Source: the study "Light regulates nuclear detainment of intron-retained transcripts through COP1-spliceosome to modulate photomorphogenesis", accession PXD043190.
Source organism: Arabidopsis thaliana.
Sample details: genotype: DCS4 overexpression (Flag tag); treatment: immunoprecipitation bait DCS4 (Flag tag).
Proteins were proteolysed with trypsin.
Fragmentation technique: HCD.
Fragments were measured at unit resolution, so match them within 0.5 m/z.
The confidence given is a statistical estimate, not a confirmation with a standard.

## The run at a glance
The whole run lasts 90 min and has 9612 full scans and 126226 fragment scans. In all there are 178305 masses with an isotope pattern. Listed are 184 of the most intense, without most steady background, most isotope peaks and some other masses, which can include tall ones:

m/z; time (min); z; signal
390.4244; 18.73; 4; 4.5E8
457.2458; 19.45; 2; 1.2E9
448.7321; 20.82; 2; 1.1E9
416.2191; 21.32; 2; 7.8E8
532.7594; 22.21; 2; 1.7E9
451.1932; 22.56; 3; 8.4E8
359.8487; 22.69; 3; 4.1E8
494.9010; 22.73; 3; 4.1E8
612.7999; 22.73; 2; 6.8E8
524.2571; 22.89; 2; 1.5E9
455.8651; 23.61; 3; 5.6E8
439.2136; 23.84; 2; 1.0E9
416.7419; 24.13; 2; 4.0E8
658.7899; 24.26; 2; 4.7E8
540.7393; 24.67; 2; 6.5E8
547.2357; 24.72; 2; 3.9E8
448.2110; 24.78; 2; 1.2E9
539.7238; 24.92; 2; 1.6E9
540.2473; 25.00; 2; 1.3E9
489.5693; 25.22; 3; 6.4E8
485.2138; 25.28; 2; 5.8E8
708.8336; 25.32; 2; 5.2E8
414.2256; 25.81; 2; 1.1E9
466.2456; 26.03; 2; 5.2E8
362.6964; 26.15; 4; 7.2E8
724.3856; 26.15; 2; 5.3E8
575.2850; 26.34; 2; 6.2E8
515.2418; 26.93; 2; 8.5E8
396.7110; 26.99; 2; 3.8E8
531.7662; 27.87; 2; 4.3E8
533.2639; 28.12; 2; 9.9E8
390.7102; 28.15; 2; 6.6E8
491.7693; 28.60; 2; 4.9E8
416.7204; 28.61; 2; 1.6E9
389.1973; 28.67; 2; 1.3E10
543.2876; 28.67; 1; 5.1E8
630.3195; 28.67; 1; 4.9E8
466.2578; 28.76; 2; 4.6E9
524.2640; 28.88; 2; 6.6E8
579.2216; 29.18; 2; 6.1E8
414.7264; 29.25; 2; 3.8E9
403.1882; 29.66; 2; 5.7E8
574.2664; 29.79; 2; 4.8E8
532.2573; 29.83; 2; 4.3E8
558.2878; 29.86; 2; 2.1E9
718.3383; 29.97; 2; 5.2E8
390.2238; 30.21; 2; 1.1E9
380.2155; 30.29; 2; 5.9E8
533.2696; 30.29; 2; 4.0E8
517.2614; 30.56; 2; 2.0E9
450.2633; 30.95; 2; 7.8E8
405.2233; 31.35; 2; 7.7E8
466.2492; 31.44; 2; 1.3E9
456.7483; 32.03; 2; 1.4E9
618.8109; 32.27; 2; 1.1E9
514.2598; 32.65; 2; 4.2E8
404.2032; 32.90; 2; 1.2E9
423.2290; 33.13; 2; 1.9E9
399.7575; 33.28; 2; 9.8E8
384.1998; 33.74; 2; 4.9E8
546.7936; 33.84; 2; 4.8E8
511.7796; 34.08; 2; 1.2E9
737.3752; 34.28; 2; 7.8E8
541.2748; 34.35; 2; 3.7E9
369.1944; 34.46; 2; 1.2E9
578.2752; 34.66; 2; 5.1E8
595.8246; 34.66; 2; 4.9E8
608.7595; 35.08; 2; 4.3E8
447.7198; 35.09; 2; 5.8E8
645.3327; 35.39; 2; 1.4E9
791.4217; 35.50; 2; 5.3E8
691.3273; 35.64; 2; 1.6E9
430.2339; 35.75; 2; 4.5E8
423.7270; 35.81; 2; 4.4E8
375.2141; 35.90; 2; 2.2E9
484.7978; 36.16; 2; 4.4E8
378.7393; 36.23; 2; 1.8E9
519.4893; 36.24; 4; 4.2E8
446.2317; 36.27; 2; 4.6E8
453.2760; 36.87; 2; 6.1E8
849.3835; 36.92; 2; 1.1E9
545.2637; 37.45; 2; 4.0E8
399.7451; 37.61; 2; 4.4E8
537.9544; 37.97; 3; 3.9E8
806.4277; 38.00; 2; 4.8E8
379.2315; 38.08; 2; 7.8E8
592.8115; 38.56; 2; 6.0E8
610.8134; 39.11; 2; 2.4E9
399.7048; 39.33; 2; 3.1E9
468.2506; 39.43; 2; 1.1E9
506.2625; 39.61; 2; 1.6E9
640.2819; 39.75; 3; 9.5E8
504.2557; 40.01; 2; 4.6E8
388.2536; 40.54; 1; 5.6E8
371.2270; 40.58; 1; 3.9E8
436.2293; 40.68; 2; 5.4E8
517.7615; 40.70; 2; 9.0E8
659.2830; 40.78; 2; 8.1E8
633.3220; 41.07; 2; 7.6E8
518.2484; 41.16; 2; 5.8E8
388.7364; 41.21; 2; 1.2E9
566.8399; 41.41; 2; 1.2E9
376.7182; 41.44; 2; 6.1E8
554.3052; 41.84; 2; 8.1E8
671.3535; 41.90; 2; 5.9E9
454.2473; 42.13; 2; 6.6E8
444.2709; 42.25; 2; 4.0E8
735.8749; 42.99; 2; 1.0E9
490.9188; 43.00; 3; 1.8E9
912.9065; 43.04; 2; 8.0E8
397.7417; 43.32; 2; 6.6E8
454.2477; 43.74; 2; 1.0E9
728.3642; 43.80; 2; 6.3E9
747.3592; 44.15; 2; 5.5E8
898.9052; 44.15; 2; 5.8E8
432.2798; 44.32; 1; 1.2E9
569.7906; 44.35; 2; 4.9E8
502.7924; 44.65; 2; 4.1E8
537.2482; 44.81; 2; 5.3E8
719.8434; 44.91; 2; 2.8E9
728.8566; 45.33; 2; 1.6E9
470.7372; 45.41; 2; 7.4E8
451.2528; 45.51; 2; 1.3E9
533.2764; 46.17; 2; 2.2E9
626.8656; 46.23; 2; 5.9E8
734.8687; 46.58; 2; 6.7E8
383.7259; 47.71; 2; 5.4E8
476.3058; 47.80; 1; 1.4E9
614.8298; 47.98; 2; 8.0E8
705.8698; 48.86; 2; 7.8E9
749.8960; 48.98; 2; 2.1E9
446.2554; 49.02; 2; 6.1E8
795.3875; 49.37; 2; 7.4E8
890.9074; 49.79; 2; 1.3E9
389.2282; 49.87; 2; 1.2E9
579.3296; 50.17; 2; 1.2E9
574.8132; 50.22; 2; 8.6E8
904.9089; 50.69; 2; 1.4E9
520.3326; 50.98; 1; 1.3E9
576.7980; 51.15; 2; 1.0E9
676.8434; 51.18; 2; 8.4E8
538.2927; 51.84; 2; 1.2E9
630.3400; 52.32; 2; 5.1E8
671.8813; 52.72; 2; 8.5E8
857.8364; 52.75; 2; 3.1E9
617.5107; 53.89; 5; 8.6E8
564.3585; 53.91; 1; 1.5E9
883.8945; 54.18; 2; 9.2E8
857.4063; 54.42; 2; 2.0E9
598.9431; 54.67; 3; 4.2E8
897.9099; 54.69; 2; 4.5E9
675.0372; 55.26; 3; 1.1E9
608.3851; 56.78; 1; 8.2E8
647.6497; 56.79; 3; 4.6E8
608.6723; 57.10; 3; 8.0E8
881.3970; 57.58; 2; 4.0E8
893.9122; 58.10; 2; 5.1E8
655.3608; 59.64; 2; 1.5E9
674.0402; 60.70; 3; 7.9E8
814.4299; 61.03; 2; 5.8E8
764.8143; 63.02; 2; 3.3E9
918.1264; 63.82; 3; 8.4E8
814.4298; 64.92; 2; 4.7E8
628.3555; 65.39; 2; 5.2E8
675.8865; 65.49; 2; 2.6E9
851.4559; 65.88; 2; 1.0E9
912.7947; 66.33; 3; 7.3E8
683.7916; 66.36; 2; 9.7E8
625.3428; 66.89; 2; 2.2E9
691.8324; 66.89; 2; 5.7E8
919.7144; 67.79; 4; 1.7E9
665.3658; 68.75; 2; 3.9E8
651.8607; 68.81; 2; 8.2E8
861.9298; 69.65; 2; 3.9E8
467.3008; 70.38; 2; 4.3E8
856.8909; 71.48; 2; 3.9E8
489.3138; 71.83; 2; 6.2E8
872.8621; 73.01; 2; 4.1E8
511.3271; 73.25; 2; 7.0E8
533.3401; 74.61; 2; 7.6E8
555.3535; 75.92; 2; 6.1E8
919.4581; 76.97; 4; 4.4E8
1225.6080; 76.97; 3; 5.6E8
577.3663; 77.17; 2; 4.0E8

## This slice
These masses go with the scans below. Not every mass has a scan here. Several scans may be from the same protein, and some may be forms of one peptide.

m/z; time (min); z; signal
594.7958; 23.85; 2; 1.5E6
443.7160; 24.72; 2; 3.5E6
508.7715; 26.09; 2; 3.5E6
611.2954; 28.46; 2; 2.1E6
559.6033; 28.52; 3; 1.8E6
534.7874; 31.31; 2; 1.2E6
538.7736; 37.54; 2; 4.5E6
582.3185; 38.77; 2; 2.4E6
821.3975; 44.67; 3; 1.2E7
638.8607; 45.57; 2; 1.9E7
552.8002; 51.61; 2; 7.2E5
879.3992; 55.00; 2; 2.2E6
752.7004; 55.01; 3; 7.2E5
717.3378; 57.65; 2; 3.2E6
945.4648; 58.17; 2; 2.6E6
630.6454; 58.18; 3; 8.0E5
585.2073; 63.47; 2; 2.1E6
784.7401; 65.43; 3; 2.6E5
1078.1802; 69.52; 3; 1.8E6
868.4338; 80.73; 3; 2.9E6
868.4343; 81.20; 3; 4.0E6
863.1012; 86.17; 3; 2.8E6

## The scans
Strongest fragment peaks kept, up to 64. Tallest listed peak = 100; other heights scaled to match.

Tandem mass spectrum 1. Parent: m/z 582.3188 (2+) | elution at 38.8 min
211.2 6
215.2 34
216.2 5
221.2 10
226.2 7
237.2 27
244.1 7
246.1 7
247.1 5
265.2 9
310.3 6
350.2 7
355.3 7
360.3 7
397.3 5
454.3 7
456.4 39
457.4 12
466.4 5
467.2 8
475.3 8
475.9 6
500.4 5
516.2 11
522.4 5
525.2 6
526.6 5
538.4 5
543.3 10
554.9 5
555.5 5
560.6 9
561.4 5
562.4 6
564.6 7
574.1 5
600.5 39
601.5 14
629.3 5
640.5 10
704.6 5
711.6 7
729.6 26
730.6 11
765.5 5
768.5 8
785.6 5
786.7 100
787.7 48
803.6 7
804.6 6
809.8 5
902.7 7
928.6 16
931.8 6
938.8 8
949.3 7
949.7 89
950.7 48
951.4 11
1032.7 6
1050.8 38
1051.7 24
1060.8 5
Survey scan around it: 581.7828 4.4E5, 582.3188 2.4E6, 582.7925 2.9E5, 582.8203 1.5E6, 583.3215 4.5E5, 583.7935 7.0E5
Assignments: {"y4": 456.4, "y5": 543.3, "y6": 600.5, "y7": 729.6, "y8": 786.7, "y9": 949.7, "y10": 1050.8, "b2": 215.2, "y7-H2O": 711.6, "y8-H2O": 768.5, "y10-H2O": 1032.7, "b3-H2O": 360.3, "y4 M+1": 457.4, "y6 M+1": 601.5, "y7 M+1": 730.6, "y8 M+1": 787.7, "y9 M+1": 950.7, "y10 M+1": 1051.7}
Candidates, best first: {"ITYGEGSPLVK": 0.99}
Protein: MLP-like protein 423 (MLP423, Q93VR4)

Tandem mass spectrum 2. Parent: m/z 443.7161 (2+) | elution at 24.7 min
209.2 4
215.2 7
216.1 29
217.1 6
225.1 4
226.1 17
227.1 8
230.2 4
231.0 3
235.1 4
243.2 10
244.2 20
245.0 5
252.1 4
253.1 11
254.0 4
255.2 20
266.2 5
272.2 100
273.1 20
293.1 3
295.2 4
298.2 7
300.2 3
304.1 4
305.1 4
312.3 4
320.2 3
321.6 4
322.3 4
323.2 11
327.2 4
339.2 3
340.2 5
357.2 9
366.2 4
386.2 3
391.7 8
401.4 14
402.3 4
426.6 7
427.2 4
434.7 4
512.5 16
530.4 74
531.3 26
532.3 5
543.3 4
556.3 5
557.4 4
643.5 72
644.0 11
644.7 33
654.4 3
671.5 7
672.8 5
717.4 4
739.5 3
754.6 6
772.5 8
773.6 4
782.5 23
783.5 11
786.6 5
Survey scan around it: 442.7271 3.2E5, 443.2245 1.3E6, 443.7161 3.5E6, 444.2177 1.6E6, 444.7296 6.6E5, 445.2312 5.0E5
Assignments: {"y2": 272.2, "y3": 401.4, "y4": 530.4, "y5": 643.5, "y6": 772.5, "b2": 244.2, "b3": 357.2, "y2-NH3": 255.2, "b2-H2O": 226.1, "b3-H2O": 339.2, "b3-NH3": 340.2, "a2": 216.1, "y3 M+1": 402.3, "y4 M+1": 531.3, "y6 M+1": 773.6}
Candidates, best first: {"NELEEPR": 0.98}
Protein: Guanine nucleotide exchange factor SPIKE 1 (SPK1, Q8SAB7)

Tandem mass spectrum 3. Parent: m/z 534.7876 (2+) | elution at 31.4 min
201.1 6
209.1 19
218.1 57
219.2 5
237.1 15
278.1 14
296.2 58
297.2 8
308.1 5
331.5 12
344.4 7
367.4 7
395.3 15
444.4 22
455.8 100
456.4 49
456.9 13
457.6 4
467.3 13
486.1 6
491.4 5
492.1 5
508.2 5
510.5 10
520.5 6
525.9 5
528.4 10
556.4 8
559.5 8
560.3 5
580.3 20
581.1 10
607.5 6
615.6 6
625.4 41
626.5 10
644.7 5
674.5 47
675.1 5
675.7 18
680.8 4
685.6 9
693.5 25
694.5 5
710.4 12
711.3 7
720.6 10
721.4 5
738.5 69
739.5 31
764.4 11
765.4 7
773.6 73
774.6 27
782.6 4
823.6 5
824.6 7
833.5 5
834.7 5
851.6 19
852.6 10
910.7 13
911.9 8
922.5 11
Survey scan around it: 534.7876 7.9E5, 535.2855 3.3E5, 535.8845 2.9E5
Assignments: {"y2": 218.1, "y3": 331.5, "y4": 444.4, "y5": 559.5, "y6": 674.5, "y7": 773.6, "y8": 910.7, "y8++": 455.8, "y9++": 491.4, "b3": 296.2, "b4": 395.3, "b5": 510.5, "b6": 625.4, "b7": 738.5, "b8": 851.6, "b9": 922.5, "b3-H2O": 278.1, "b7-H2O": 720.6, "b8-H2O": 833.5, "a4": 367.4, "a8": 823.6, "parent-H2O++": 525.9, "b6 M+1": 626.5, "b7 M+1": 739.5, "y7 M+1": 774.6, "b8 M+1": 852.6, "y8 M+1": 911.9}
Candidates, best first: {"SAHVDDLIAK": 0.99}
Protein: UDP-glycosyltransferase 86A1 (UGT86A1, Q9SJL0)

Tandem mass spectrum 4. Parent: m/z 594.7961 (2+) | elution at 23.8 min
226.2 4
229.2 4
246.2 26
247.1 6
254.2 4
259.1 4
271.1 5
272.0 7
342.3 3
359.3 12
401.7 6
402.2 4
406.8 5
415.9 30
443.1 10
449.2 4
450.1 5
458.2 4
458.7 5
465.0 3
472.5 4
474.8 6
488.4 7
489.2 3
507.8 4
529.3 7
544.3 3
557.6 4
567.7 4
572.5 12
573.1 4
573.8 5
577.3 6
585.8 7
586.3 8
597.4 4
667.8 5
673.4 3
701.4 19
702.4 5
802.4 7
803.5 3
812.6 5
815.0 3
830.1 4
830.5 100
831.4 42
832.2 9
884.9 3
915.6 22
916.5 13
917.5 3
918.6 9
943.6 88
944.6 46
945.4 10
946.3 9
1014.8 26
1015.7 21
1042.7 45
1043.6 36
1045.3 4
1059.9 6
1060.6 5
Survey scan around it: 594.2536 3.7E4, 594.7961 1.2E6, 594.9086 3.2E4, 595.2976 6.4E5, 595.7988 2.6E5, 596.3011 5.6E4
Assignments: {"y2": 246.2, "y3": 359.3, "y4": 488.4, "y8": 918.6, "b5": 443.1, "b6": 572.5, "b7": 701.4, "b8": 830.5, "b8++": 415.9, "b9": 943.6, "b10": 1042.7, "y2-NH3": 229.2, "b3-NH3": 254.2, "b8-H2O": 812.6, "a9": 915.6, "y4 M+1": 489.2, "b7 M+1": 702.4, "b8 M+1": 831.4, "b9 M+1": 944.6, "b10 M+1": 1043.6}
Candidates, best first: {"GGRGDEEELVK": 0.99}
Protein: Oxygen-evolving enhancer protein 1-1, chloroplastic (PSBO1, P23321)

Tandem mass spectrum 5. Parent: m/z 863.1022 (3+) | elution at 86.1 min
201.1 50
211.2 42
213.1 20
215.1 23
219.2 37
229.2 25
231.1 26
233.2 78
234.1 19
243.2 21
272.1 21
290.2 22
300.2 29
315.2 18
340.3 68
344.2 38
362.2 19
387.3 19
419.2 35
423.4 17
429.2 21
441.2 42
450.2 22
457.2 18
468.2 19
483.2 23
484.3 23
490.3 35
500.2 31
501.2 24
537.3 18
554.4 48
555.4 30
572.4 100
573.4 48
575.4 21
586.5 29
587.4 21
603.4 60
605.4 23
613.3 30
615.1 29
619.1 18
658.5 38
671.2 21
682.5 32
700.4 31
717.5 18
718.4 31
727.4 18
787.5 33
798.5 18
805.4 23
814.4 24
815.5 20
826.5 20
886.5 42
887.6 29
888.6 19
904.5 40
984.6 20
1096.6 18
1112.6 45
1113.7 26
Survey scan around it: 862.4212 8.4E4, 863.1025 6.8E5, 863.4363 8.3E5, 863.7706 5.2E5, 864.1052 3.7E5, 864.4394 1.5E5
Assignments: {"y2": 233.2, "y3": 362.2, "y5": 572.4, "y6": 700.4, "b2": 219.2, "b3": 290.2, "b4": 419.2, "b5": 490.3, "b6": 603.4, "b7": 718.4, "b8": 805.4, "b9": 904.5, "b3-H2O": 272.1, "b9-H2O": 886.5, "a6": 575.4, "y5 M+1": 573.4, "b9-H2O M+1": 887.6}
Candidates, best first: {"AFAEALDSVPMALAENSGLQPIETL": 0.99}
Protein: T-complex protein 1 subunit epsilon (CCT5, O04450)

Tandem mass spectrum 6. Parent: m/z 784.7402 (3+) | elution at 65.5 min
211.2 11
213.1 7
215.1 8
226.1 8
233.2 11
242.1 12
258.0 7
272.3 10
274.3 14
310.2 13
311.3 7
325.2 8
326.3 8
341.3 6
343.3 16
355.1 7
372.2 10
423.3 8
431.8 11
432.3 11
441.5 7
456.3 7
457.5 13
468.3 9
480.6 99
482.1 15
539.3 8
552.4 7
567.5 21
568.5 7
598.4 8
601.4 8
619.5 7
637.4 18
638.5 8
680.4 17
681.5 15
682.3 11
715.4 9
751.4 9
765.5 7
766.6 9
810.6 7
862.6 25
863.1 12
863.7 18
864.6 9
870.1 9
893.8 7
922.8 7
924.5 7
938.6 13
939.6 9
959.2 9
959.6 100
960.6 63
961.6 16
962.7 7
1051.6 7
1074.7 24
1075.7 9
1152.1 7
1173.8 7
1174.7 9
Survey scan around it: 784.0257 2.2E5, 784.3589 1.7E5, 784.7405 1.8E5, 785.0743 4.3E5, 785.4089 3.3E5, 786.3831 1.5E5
Assignments: {"y2": 274.3, "y5": 637.4, "y6": 765.5, "y7": 862.6, "y7++": 431.8, "y8": 959.6, "y8++": 480.6, "y9": 1074.7, "y10": 1173.8, "b3": 258.0, "b4": 355.1, "b5": 468.3, "b6": 567.5, "b7": 680.4, "b9": 938.6, "b10": 1051.6, "y5-H2O": 619.5, "b6 M+1": 568.5, "y5 M+1": 638.5, "b9 M+1": 939.6, "y8 M+1": 960.6, "y9 M+1": 1075.7}
Candidates, best first: {"AGEPLVIEEIQVDPPQAYEVR": 0.99}
Protein: alcohol dehydrogenase (AT9943_LOCUS1960, A0A7G2DSL7)

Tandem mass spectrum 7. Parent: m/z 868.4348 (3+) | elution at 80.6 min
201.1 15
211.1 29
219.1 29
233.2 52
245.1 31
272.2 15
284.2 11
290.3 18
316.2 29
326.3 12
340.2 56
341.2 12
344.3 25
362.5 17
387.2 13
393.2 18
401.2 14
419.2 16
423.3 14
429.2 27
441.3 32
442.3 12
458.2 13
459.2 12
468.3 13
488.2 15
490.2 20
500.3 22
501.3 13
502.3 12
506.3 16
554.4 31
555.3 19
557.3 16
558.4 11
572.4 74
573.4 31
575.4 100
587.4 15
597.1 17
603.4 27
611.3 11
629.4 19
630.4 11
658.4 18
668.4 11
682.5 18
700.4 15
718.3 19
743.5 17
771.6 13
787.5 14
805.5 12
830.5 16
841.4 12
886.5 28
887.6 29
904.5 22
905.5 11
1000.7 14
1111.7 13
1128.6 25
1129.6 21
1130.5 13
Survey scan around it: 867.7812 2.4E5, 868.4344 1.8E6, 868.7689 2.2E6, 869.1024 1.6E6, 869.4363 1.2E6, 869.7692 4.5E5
Against scan 5, this peptide measures about 16.00 Da heavier. Shared peaks include that scan's b5, b6, b7, b8, b9, y2, y5 and y6.
Assignments: {"y2": 233.2, "y5": 572.4, "y6": 700.4, "b2": 219.1, "b3": 290.3, "b4": 419.2, "b5": 490.2, "b6": 603.4, "b7": 718.3, "b8": 805.5, "b9": 904.5, "y5-H2O": 554.4, "b2-H2O": 201.1, "b3-H2O": 272.2, "b4-H2O": 401.2, "y5 M+1": 573.4, "b9 M+1": 905.5}
Candidates, best first: {"AFAEALDSVPM[Oxidation]ALAENSGLQPIETL": 0.99}
Protein: T-complex protein 1 subunit epsilon (CCT5, O04450)

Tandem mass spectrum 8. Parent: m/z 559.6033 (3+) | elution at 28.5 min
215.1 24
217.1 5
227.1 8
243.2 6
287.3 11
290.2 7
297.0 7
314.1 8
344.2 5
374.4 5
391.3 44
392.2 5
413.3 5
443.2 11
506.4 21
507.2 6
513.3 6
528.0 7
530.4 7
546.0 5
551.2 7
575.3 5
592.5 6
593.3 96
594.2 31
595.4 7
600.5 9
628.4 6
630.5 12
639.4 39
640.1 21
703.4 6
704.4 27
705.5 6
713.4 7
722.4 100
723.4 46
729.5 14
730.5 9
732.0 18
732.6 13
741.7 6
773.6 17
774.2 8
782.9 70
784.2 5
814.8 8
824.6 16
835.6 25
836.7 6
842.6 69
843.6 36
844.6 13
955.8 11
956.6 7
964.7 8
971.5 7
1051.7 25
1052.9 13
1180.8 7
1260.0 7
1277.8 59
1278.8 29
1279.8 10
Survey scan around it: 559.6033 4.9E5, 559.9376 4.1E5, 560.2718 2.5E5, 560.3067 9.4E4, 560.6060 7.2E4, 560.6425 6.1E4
Assignments: {"y2": 290.2, "y3": 391.3, "y4": 506.4, "y5": 593.3, "y6": 722.4, "y7": 835.6, "y8": 964.7, "y9": 1051.7, "y10": 1180.8, "y11": 1277.8, "y11++": 639.4, "y12++": 703.4, "y13++": 732.0, "b2": 215.1, "b7": 713.4, "b8": 842.6, "b9": 955.8, "y5-H2O": 575.3, "y6-H2O": 704.4, "y11-H2O++": 630.5, "y14-H2O++": 773.6, "y3 M+1": 392.2, "y4 M+1": 507.2, "y5 M+1": 594.2, "y6 M+1": 723.4, "y7 M+1": 836.7, "b8 M+1": 843.6, "b9 M+1": 956.6, "y11 M+1": 1278.8}
Candidates, best first: {"ITGKPESEIESDTDR": 0.99}
Protein: ATP-dependent Clp protease proteolytic subunit 3, chloroplastic (CLPP3, Q9SXJ6)

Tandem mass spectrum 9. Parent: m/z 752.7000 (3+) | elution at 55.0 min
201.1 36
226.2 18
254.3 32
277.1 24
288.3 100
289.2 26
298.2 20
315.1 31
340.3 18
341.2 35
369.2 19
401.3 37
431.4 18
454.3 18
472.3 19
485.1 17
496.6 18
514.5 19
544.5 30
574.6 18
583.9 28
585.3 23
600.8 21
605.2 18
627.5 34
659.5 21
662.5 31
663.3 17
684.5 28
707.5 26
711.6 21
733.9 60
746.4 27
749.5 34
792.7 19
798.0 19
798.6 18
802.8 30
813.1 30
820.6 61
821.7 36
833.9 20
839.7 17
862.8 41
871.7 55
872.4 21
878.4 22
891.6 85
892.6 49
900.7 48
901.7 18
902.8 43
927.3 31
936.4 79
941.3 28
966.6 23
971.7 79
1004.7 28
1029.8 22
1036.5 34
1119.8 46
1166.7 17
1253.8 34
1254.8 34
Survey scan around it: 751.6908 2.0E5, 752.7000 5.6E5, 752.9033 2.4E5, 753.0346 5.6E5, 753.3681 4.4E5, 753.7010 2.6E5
Assignments: {"y2": 288.3, "y8": 900.7, "y9": 1029.8, "y10": 1166.7, "y10++": 583.9, "y11": 1253.8, "y11++": 627.5, "y14++": 798.0, "y15++": 871.7, "y16++": 936.4, "y17++": 971.7, "b6": 662.5, "b13++": 707.5, "b16++": 878.4, "y6-H2O": 711.6, "b3-NH3": 298.2, "y8 M+1": 901.7, "y11 M+1": 1254.8}
Candidates, best first: {"ANEAEFEVISHEGNNIVDIR": 0.95}
Protein: hypothetical protein (AXX17_At3g04040, A0A178V8E6)

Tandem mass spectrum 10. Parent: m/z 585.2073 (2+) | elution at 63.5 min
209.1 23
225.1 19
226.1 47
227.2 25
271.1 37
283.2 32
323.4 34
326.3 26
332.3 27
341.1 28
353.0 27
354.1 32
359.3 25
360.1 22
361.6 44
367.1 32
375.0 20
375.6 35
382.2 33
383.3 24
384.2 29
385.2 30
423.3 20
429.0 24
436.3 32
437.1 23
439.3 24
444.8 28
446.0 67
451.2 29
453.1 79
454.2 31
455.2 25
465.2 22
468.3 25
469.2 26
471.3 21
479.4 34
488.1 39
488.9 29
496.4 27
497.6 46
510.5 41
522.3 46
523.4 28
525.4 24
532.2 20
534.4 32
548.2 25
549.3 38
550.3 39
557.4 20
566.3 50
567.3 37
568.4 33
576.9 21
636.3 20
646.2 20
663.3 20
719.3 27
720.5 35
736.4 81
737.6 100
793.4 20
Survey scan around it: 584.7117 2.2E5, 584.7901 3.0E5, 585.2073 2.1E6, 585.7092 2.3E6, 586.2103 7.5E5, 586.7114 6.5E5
Assignments: -
Candidates, best first: unassigned

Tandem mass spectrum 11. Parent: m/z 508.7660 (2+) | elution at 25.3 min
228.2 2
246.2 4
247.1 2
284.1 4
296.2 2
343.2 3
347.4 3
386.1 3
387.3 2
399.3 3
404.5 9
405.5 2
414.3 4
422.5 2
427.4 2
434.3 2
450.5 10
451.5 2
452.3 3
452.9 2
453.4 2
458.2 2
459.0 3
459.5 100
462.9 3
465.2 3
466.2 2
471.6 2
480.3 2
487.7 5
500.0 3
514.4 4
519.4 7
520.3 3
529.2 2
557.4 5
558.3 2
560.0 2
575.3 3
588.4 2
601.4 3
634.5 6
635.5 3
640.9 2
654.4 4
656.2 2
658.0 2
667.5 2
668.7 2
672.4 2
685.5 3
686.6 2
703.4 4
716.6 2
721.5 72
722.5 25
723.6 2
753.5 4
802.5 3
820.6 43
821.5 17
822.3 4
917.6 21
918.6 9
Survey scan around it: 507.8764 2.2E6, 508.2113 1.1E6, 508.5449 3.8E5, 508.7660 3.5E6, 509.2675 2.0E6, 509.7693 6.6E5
Assignments: {"y3": 347.4, "y4": 404.5, "y5": 519.4, "y6": 634.5, "y7": 721.5, "y8": 820.6, "y9": 917.6, "y9++": 459.5, "y7-H2O": 703.4, "y8-H2O": 802.5, "y9-H2O++": 450.5, "b5-H2O": 480.3, "b8-H2O": 753.5, "y4 M+1": 405.5, "y5 M+1": 520.3, "y6 M+1": 635.5, "y7 M+1": 722.5, "y8 M+1": 821.5, "y9 M+1": 918.6}
Candidates, best first: {"VPVSDDGTVK": 0.99}
Protein: Citrate synthase 3, peroxisomal (CSY3, Q9SJH7)

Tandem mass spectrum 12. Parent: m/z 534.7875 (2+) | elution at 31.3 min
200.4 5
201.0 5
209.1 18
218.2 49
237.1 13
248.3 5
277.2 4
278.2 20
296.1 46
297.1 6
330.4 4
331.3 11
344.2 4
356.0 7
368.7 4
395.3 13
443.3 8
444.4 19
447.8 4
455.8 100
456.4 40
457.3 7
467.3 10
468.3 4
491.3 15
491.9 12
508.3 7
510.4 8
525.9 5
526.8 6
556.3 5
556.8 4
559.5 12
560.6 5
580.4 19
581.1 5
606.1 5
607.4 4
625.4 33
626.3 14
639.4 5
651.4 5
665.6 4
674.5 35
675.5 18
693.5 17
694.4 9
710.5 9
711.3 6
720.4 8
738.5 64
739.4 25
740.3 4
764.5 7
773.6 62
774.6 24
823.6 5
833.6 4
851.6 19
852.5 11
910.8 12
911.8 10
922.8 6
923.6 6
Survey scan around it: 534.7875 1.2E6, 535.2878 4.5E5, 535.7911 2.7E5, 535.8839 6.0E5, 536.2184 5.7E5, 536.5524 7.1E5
Same precursor as scan 3 and at about the same time. Shared peaks include that scan's y3, y4, y5, y6, y7, y8, y8++ and y9++.
Assignments: {"y2": 218.2, "y3": 331.3, "y4": 444.4, "y5": 559.5, "y6": 674.5, "y7": 773.6, "y8": 910.8, "y8++": 455.8, "y9++": 491.3, "b3": 296.1, "b4": 395.3, "b5": 510.4, "b6": 625.4, "b7": 738.5, "b8": 851.6, "b9": 922.8, "y2-H2O": 200.4, "b3-H2O": 278.2, "b7-H2O": 720.4, "b8-H2O": 833.6, "a7": 710.5, "a8": 823.6, "y5 M+1": 560.6, "b6 M+1": 626.3, "y6 M+1": 675.5, "b7 M+1": 739.4, "y7 M+1": 774.6, "b8 M+1": 852.5}
Candidates, best first: {"SAHVDDLIAK": 0.99}
Protein: UDP-glycosyltransferase 86A1 (UGT86A1, Q9SJL0)

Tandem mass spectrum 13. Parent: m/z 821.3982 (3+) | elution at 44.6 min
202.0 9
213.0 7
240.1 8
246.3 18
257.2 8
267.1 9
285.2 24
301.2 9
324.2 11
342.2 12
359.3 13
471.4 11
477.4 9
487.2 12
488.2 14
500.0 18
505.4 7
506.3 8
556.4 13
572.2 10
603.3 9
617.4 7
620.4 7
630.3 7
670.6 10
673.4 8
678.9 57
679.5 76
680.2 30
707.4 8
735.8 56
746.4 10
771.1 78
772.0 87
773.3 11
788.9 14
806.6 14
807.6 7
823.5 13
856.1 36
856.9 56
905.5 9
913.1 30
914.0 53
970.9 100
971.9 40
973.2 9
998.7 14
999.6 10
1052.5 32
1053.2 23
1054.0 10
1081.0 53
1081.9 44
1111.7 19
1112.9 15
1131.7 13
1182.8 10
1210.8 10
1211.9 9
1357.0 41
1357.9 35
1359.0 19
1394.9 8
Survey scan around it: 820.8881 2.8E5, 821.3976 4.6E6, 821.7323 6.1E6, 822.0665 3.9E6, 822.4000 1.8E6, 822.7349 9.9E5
Compared with scan 4, the neutral mass is about 1273.60 Da heavier. Shared peaks include that scan's y2, y3 and y4.
Assignments: {"y2": 246.3, "y3": 359.3, "y4": 488.2, "y5": 617.4, "y6": 746.4, "y10": 1131.7, "y12++": 630.3, "y13": 1357.0, "y13++": 678.9, "y14++": 735.8, "y15++": 771.1, "y17++": 856.1, "y18++": 913.1, "y19++": 970.9, "y21++": 1081.0, "b3": 202.0, "b9": 823.5, "b17++": 773.3, "y4-NH3": 471.4, "b4-H2O": 285.2, "b6-H2O": 505.4, "b7-H2O": 620.4, "b10-NH3": 905.5, "b5-H2O or y3-NH3": 342.2, "b22++ or y20++": 1052.5, "y13 M+1": 1357.9}
Candidates, best first: {"GGSTGYDNAVALPAGGRGDEEELVK": 0.99}
Protein: Oxygen-evolving enhancer protein 1-1, chloroplastic (PSBO1, P23321)

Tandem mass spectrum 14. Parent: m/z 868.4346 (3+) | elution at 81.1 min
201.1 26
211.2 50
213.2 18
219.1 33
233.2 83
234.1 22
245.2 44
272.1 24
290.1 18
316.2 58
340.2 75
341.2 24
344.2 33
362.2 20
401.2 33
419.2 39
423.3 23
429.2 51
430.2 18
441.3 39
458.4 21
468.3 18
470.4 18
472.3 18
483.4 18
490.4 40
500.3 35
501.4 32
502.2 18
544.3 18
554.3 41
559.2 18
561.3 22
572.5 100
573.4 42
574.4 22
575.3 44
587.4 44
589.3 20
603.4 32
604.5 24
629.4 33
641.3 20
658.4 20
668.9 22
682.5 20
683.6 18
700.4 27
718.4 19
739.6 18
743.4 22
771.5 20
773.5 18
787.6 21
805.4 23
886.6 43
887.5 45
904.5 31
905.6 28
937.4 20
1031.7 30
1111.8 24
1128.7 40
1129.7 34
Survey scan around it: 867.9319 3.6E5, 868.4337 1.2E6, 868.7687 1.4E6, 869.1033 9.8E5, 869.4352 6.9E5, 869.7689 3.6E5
The same precursor as scan 7 and at about the same time. Shared peaks include scan 7's b5, b6, b7, b8, b9, y2, y5 and y6.
Assignments: {"y2": 233.2, "y3": 362.2, "y5": 572.5, "y6": 700.4, "b2": 219.1, "b3": 290.1, "b4": 419.2, "b5": 490.4, "b6": 603.4, "b7": 718.4, "b8": 805.4, "b9": 904.5, "y6-H2O": 682.5, "b3-H2O": 272.1, "b4-H2O": 401.2, "b5-H2O": 472.3, "y5 M+1": 573.4}
Candidates, best first: {"AFAEALDSVPM[Oxidation]ALAENSGLQPIETL": 0.99}
Protein: T-complex protein 1 subunit epsilon (CCT5, O04450)

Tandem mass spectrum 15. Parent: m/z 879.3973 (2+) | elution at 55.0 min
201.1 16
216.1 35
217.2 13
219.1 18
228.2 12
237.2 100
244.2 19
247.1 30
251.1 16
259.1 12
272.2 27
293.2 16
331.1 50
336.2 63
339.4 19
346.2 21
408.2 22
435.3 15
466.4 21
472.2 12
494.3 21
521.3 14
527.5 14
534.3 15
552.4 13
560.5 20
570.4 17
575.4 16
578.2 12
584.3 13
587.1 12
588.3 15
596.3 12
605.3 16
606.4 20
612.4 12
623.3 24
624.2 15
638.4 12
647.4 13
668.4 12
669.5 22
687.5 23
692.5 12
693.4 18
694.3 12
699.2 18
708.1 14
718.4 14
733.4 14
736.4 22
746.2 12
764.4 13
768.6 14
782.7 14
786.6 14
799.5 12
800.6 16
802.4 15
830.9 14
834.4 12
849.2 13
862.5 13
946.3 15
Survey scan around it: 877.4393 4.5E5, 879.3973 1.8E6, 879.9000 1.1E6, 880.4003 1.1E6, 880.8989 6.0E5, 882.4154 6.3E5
Assignments: {"y2": 237.2, "y3": 336.2, "y4": 435.3, "y5": 534.3, "y7": 692.5, "b2": 216.1, "b3": 331.1, "b4": 494.3, "b5": 623.3, "b6": 736.4, "y2-H2O": 219.1, "b5-H2O": 605.3, "b6-H2O": 718.4}
Candidates, best first: {"SQDYEIGDGTTGVVVM[Oxidation]A": 0.99}
Protein: T-complex protein 1 subunit epsilon (CCT5, O04450)

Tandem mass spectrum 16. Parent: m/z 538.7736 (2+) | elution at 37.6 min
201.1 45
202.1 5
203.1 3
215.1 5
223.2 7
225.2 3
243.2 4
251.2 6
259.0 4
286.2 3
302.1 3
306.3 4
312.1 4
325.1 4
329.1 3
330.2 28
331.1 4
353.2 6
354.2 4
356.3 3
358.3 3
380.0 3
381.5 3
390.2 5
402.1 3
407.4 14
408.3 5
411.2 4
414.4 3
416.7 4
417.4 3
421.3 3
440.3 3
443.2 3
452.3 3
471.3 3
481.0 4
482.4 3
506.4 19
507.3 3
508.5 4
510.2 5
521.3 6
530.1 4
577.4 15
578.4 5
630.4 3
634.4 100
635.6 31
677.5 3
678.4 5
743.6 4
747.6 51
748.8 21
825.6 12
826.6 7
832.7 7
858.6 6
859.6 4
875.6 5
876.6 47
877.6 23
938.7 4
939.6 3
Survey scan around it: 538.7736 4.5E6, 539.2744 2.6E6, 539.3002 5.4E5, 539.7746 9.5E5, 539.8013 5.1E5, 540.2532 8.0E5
Assignments: {"y2": 306.3, "y3": 407.4, "y4": 506.4, "y5": 577.4, "y6": 634.4, "y7": 747.6, "y8": 876.6, "b2": 201.1, "b3": 330.2, "b4": 443.2, "y8-H2O": 858.6, "b5-H2O": 482.4, "y3 M+1": 408.3, "y4 M+1": 507.3, "y5 M+1": 578.4, "y6 M+1": 635.6, "y7 M+1": 748.8, "y8 M+1": 877.6}
Candidates, best first: {"AEELGAVTMR": 0.99}
Protein: Tryptophan--tRNA ligase, chloroplastic/mitochondrial (OVA4, Q8RXE9)

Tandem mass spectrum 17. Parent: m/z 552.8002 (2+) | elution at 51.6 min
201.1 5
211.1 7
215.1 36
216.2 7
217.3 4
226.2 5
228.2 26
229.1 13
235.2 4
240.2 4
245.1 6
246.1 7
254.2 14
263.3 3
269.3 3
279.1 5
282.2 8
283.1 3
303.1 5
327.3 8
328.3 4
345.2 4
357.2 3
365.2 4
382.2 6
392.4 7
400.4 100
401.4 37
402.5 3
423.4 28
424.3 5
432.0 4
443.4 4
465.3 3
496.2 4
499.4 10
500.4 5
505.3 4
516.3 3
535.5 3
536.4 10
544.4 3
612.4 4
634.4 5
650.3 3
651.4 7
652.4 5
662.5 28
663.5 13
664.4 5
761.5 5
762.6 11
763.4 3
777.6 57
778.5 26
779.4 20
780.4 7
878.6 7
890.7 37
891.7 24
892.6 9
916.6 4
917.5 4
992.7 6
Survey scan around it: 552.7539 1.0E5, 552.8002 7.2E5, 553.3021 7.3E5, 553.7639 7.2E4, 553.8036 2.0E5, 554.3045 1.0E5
Assignments: {"y4": 400.4, "y5": 499.4, "y6": 662.5, "y7": 777.6, "y8": 890.7, "b2": 215.1, "b3": 328.3, "b4": 443.4, "y4 M+1": 401.4, "y6 M+1": 663.5, "y7 M+1": 778.5, "y8 M+1": 891.7}
Candidates, best first: {"DVIDYVPGVK": 0.99}
Protein: UDP-glycosyltransferase 86A1 (UGT86A1, Q9SJL0)

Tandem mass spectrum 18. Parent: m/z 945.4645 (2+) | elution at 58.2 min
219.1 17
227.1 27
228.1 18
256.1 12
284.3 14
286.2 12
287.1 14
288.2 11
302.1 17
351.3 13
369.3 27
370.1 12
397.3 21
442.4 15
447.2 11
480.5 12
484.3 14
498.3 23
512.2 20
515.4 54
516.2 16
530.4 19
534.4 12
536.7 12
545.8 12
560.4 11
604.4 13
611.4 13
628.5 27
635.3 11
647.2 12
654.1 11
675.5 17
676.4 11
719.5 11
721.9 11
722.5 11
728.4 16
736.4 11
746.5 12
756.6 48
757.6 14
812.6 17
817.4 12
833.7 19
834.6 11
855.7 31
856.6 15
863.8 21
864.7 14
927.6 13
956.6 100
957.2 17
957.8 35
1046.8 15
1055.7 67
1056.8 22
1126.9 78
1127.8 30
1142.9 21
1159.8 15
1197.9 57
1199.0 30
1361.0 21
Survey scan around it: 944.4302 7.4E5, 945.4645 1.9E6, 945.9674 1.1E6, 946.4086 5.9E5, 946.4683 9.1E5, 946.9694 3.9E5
Assignments: {"y5": 515.4, "y6": 628.5, "y7": 756.6, "y8": 855.7, "y9": 956.6, "y10": 1055.7, "y11": 1126.9, "y12": 1197.9, "y13": 1361.0, "b5": 530.4, "b3-H2O": 284.3, "b4-H2O": 397.3, "b6-H2O": 675.5, "b7-H2O": 746.5, "a7": 736.4, "y5 M+1": 516.2, "y7 M+1": 757.6, "y8 M+1": 856.6, "y10 M+1": 1056.8, "y11 M+1": 1127.8, "y12 M+1": 1199.0}
Candidates, best first: {"EDGIDYAAVTVQLPGGER": 0.99}
Protein: Oxygen-evolving enhancer protein 1-1, chloroplastic (PSBO1, P23321) (or a close relative)

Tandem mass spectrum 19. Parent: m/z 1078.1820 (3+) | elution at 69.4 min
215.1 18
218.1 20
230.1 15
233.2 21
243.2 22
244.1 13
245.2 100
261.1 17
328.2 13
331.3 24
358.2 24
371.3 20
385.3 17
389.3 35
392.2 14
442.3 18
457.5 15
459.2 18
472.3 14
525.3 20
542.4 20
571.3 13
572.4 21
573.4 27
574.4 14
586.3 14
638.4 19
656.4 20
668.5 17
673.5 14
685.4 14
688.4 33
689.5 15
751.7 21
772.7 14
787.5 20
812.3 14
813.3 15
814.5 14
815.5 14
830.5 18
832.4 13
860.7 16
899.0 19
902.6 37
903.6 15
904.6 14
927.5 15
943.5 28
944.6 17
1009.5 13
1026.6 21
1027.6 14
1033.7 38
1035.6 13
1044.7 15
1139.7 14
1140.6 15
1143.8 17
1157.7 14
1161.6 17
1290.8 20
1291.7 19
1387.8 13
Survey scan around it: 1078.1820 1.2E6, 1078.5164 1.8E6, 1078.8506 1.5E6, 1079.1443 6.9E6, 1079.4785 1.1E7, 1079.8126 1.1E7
Assignments: {"y2": 218.1, "y3": 331.3, "y4": 459.2, "y5": 573.4, "y6": 688.4, "y7": 787.5, "y8": 902.6, "y9": 1033.7, "y10": 1161.6, "y11": 1290.8, "b2": 261.1, "b3": 389.3, "b8": 830.5, "b9": 943.5, "b10": 1044.7, "b11": 1157.7, "b26++": 1387.8, "y4-NH3": 442.3, "b2-H2O": 243.2, "b3-H2O": 371.3, "b5-H2O": 525.3, "b10-H2O": 1026.6, "b11-H2O": 1139.7, "b11-NH3": 1140.6, "a2": 233.2, "y6 M+1": 689.5, "y8 M+1": 903.6, "b9 M+1": 944.6, "b10-H2O M+1": 1027.6, "y11 M+1": 1291.7}
Candidates, best first: {"M[Oxidation]LQGPDGDITITNDGATILEQMDVDNQIAK": 0.99}
Protein: T-complex protein 1 subunit epsilon (CCT5, O04450)

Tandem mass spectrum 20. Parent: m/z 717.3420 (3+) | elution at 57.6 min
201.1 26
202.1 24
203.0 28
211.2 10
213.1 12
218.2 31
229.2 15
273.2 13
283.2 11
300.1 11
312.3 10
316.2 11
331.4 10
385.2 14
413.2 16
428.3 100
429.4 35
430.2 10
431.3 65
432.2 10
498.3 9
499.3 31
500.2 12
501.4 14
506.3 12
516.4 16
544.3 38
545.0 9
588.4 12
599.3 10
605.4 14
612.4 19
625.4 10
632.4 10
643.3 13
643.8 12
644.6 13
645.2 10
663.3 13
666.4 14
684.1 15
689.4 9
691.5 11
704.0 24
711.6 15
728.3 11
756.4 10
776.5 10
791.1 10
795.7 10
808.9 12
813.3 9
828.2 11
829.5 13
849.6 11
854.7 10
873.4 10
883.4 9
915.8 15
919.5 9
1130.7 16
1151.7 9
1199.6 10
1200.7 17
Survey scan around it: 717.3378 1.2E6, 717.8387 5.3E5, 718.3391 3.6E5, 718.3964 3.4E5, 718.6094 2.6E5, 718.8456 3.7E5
Assignments: -
Candidates, best first: unassigned

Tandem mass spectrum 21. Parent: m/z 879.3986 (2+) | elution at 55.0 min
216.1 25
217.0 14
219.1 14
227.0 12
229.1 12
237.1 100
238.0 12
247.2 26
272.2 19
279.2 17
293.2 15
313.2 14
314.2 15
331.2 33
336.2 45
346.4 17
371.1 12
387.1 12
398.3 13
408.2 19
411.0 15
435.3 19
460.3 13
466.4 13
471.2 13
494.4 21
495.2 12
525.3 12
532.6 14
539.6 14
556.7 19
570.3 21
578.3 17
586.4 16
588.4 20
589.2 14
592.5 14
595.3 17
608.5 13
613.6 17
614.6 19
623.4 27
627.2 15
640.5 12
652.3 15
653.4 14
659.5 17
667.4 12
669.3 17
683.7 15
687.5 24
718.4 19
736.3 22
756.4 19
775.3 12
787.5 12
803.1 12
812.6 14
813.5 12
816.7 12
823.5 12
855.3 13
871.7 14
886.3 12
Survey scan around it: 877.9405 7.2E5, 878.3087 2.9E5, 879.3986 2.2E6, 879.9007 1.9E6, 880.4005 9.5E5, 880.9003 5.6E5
Same precursor as scan 15 and at about the same time. Recurring here: scan 15's b2, b3, b4, b5, b6, y2, y3 and y4.
Assignments: {"y2": 237.1, "y3": 336.2, "y4": 435.3, "b2": 216.1, "b3": 331.2, "b4": 494.4, "b5": 623.4, "b6": 736.3, "b3-H2O": 313.2, "b3-NH3": 314.2, "b6-H2O": 718.4}
Candidates, best first: {"SQDYEIGDGTTGVVVM[Oxidation]A": 0.99}
Protein: T-complex protein 1 subunit epsilon (CCT5, O04450)

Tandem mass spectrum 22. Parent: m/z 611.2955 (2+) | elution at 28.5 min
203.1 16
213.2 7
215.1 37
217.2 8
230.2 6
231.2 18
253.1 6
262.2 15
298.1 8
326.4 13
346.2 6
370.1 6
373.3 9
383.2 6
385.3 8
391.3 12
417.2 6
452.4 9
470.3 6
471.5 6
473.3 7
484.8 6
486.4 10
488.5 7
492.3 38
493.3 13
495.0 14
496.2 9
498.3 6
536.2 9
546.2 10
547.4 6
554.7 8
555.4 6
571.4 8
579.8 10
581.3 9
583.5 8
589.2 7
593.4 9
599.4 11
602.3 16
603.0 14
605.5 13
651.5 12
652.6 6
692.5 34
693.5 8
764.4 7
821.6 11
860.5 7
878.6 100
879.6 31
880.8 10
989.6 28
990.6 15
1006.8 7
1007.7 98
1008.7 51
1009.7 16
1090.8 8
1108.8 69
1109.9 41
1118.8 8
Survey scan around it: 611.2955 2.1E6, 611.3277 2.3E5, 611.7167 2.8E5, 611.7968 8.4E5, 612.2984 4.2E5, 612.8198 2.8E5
Assignments: {"y2": 262.2, "y3": 391.3, "y4": 492.3, "y5": 605.5, "y6": 692.5, "y7": 821.6, "y8": 878.6, "y9": 1007.7, "y10": 1108.8, "b2": 215.1, "y8-H2O": 860.5, "y9-H2O": 989.6, "y10-H2O": 1090.8, "b3-H2O": 326.4, "b4-H2O": 383.2, "b6-H2O": 599.4, "a4 or y3-H2O": 373.3, "parent-H2O++": 602.3, "y4 M+1": 493.3, "y6 M+1": 693.5, "y8 M+1": 879.6, "y9-H2O M+1": 990.6, "y9 M+1": 1008.7, "y10 M+1": 1109.9}
Candidates, best first: {"ITEGESITEDK": 0.99}
Protein: Uncharacterized protein At2g22400 (At2g22400, Q9SJZ4)

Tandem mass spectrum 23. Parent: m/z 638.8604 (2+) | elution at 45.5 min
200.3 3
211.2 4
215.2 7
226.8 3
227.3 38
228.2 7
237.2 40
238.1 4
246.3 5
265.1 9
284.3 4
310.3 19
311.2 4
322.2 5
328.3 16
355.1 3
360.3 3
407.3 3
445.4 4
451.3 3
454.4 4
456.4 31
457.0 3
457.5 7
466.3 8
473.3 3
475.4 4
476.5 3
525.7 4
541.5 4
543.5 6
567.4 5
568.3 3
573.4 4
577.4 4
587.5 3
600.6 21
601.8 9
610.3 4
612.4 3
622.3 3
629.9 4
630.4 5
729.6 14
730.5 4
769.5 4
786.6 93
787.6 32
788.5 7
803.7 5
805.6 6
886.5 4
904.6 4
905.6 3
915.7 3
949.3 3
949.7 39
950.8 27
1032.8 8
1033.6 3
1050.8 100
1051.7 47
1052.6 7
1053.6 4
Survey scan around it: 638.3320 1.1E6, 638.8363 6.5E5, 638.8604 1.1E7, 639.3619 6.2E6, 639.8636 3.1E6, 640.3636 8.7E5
Relative to scan 1, the neutral mass is about 113.08 Da heavier. Shared peaks include that scan's y4, y5, y6, y7, y8, y9 and y10. Moved by the same mass: that scan's b2 to 328.3 (b3 here).
Assignments: {"y2": 246.3, "y4": 456.4, "y5": 543.5, "y6": 600.6, "y7": 729.6, "y8": 786.6, "y9": 949.7, "y10": 1050.8, "b2": 227.3, "b3": 328.3, "y8-NH3": 769.5, "y10-H2O": 1032.8, "b3-H2O": 310.3, "b4-H2O": 473.3, "b8-H2O": 803.7, "y7 M+1": 730.5, "y8 M+1": 787.6, "y9 M+1": 950.8, "y10 M+1": 1051.7}
Candidates, best first: {"LITYGEGSPLVK": 0.99}
Protein: MLP-like protein 423 (MLP423, Q93VR4)

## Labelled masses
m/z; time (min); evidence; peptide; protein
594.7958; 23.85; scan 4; GGRGDEEELVK; PSBO1
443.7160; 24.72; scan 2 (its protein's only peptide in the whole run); NELEEPR; SPK1 (rests on one peptide)
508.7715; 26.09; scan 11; VPVSDDGTVK; CSY3
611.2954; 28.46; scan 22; ITEGESITEDK; Uncharacterized protein At2g22400 (Q9SJZ4)
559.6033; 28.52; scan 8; ITGKPESEIESDTDR; CLPP3
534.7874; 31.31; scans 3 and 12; SAHVDDLIAK; UGT86A1
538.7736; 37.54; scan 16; AEELGAVTMR; OVA4
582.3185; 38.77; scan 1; ITYGEGSPLVK; MLP423
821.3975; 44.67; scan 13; GGSTGYDNAVALPAGGRGDEEELVK; PSBO1
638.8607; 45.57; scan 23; LITYGEGSPLVK; MLP423
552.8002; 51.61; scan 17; DVIDYVPGVK; UGT86A1
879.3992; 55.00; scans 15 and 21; SQDYEIGDGTTGVVVM[Oxidation]A; CCT5
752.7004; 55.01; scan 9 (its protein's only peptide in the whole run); ANEAEFEVISHEGNNIVDIR; hypothetical protein (A0A178V8E6) (rests on one peptide)
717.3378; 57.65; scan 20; no label; -
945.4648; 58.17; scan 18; EDGIDYAAVTVQLPGGER; PSBO1 (or a close relative)
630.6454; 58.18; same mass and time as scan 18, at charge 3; EDGIDYAAVTVQLPGGER; PSBO1 (or a close relative)
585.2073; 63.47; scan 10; no label; -
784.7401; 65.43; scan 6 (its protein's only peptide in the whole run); AGEPLVIEEIQVDPPQAYEVR; alcohol dehydrogenase (A0A7G2DSL7) (rests on one peptide)
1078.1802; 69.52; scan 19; M[Oxidation]LQGPDGDITITNDGATILEQMDVDNQIAK; CCT5
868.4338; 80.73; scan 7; AFAEALDSVPM[Oxidation]ALAENSGLQPIETL; CCT5
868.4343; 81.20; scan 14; AFAEALDSVPM[Oxidation]ALAENSGLQPIETL; CCT5
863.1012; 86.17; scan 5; AFAEALDSVPMALAENSGLQPIETL; CCT5

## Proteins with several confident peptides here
- Scans 1 and 23: 2 peptides of MLP-like protein 423 (MLP423, Q93VR4). These scans cover residues 57-68 of its 155 residues.
- Scans 3, 12 and 17: 2 peptides of UDP-glycosyltransferase 86A1 (UGT86A1, Q9SJL0). These scans cover residues 105-114 and 180-189 of its 490 residues.
- Scans 4, 13 and 18: 3 peptides of Oxygen-evolving enhancer protein 1-1, chloroplastic (PSBO1, P23321). These scans cover residues 191-208 and 248-272 of its 332 residues. 1 of the peptides could also come from a close relative.
- Scans 5, 7, 14, 15, 19 and 21: 3 peptides of T-complex protein 1 subunit epsilon (CCT5, O04450). These scans cover residues 56-85, 93-109 and 446-470 of its 535 residues.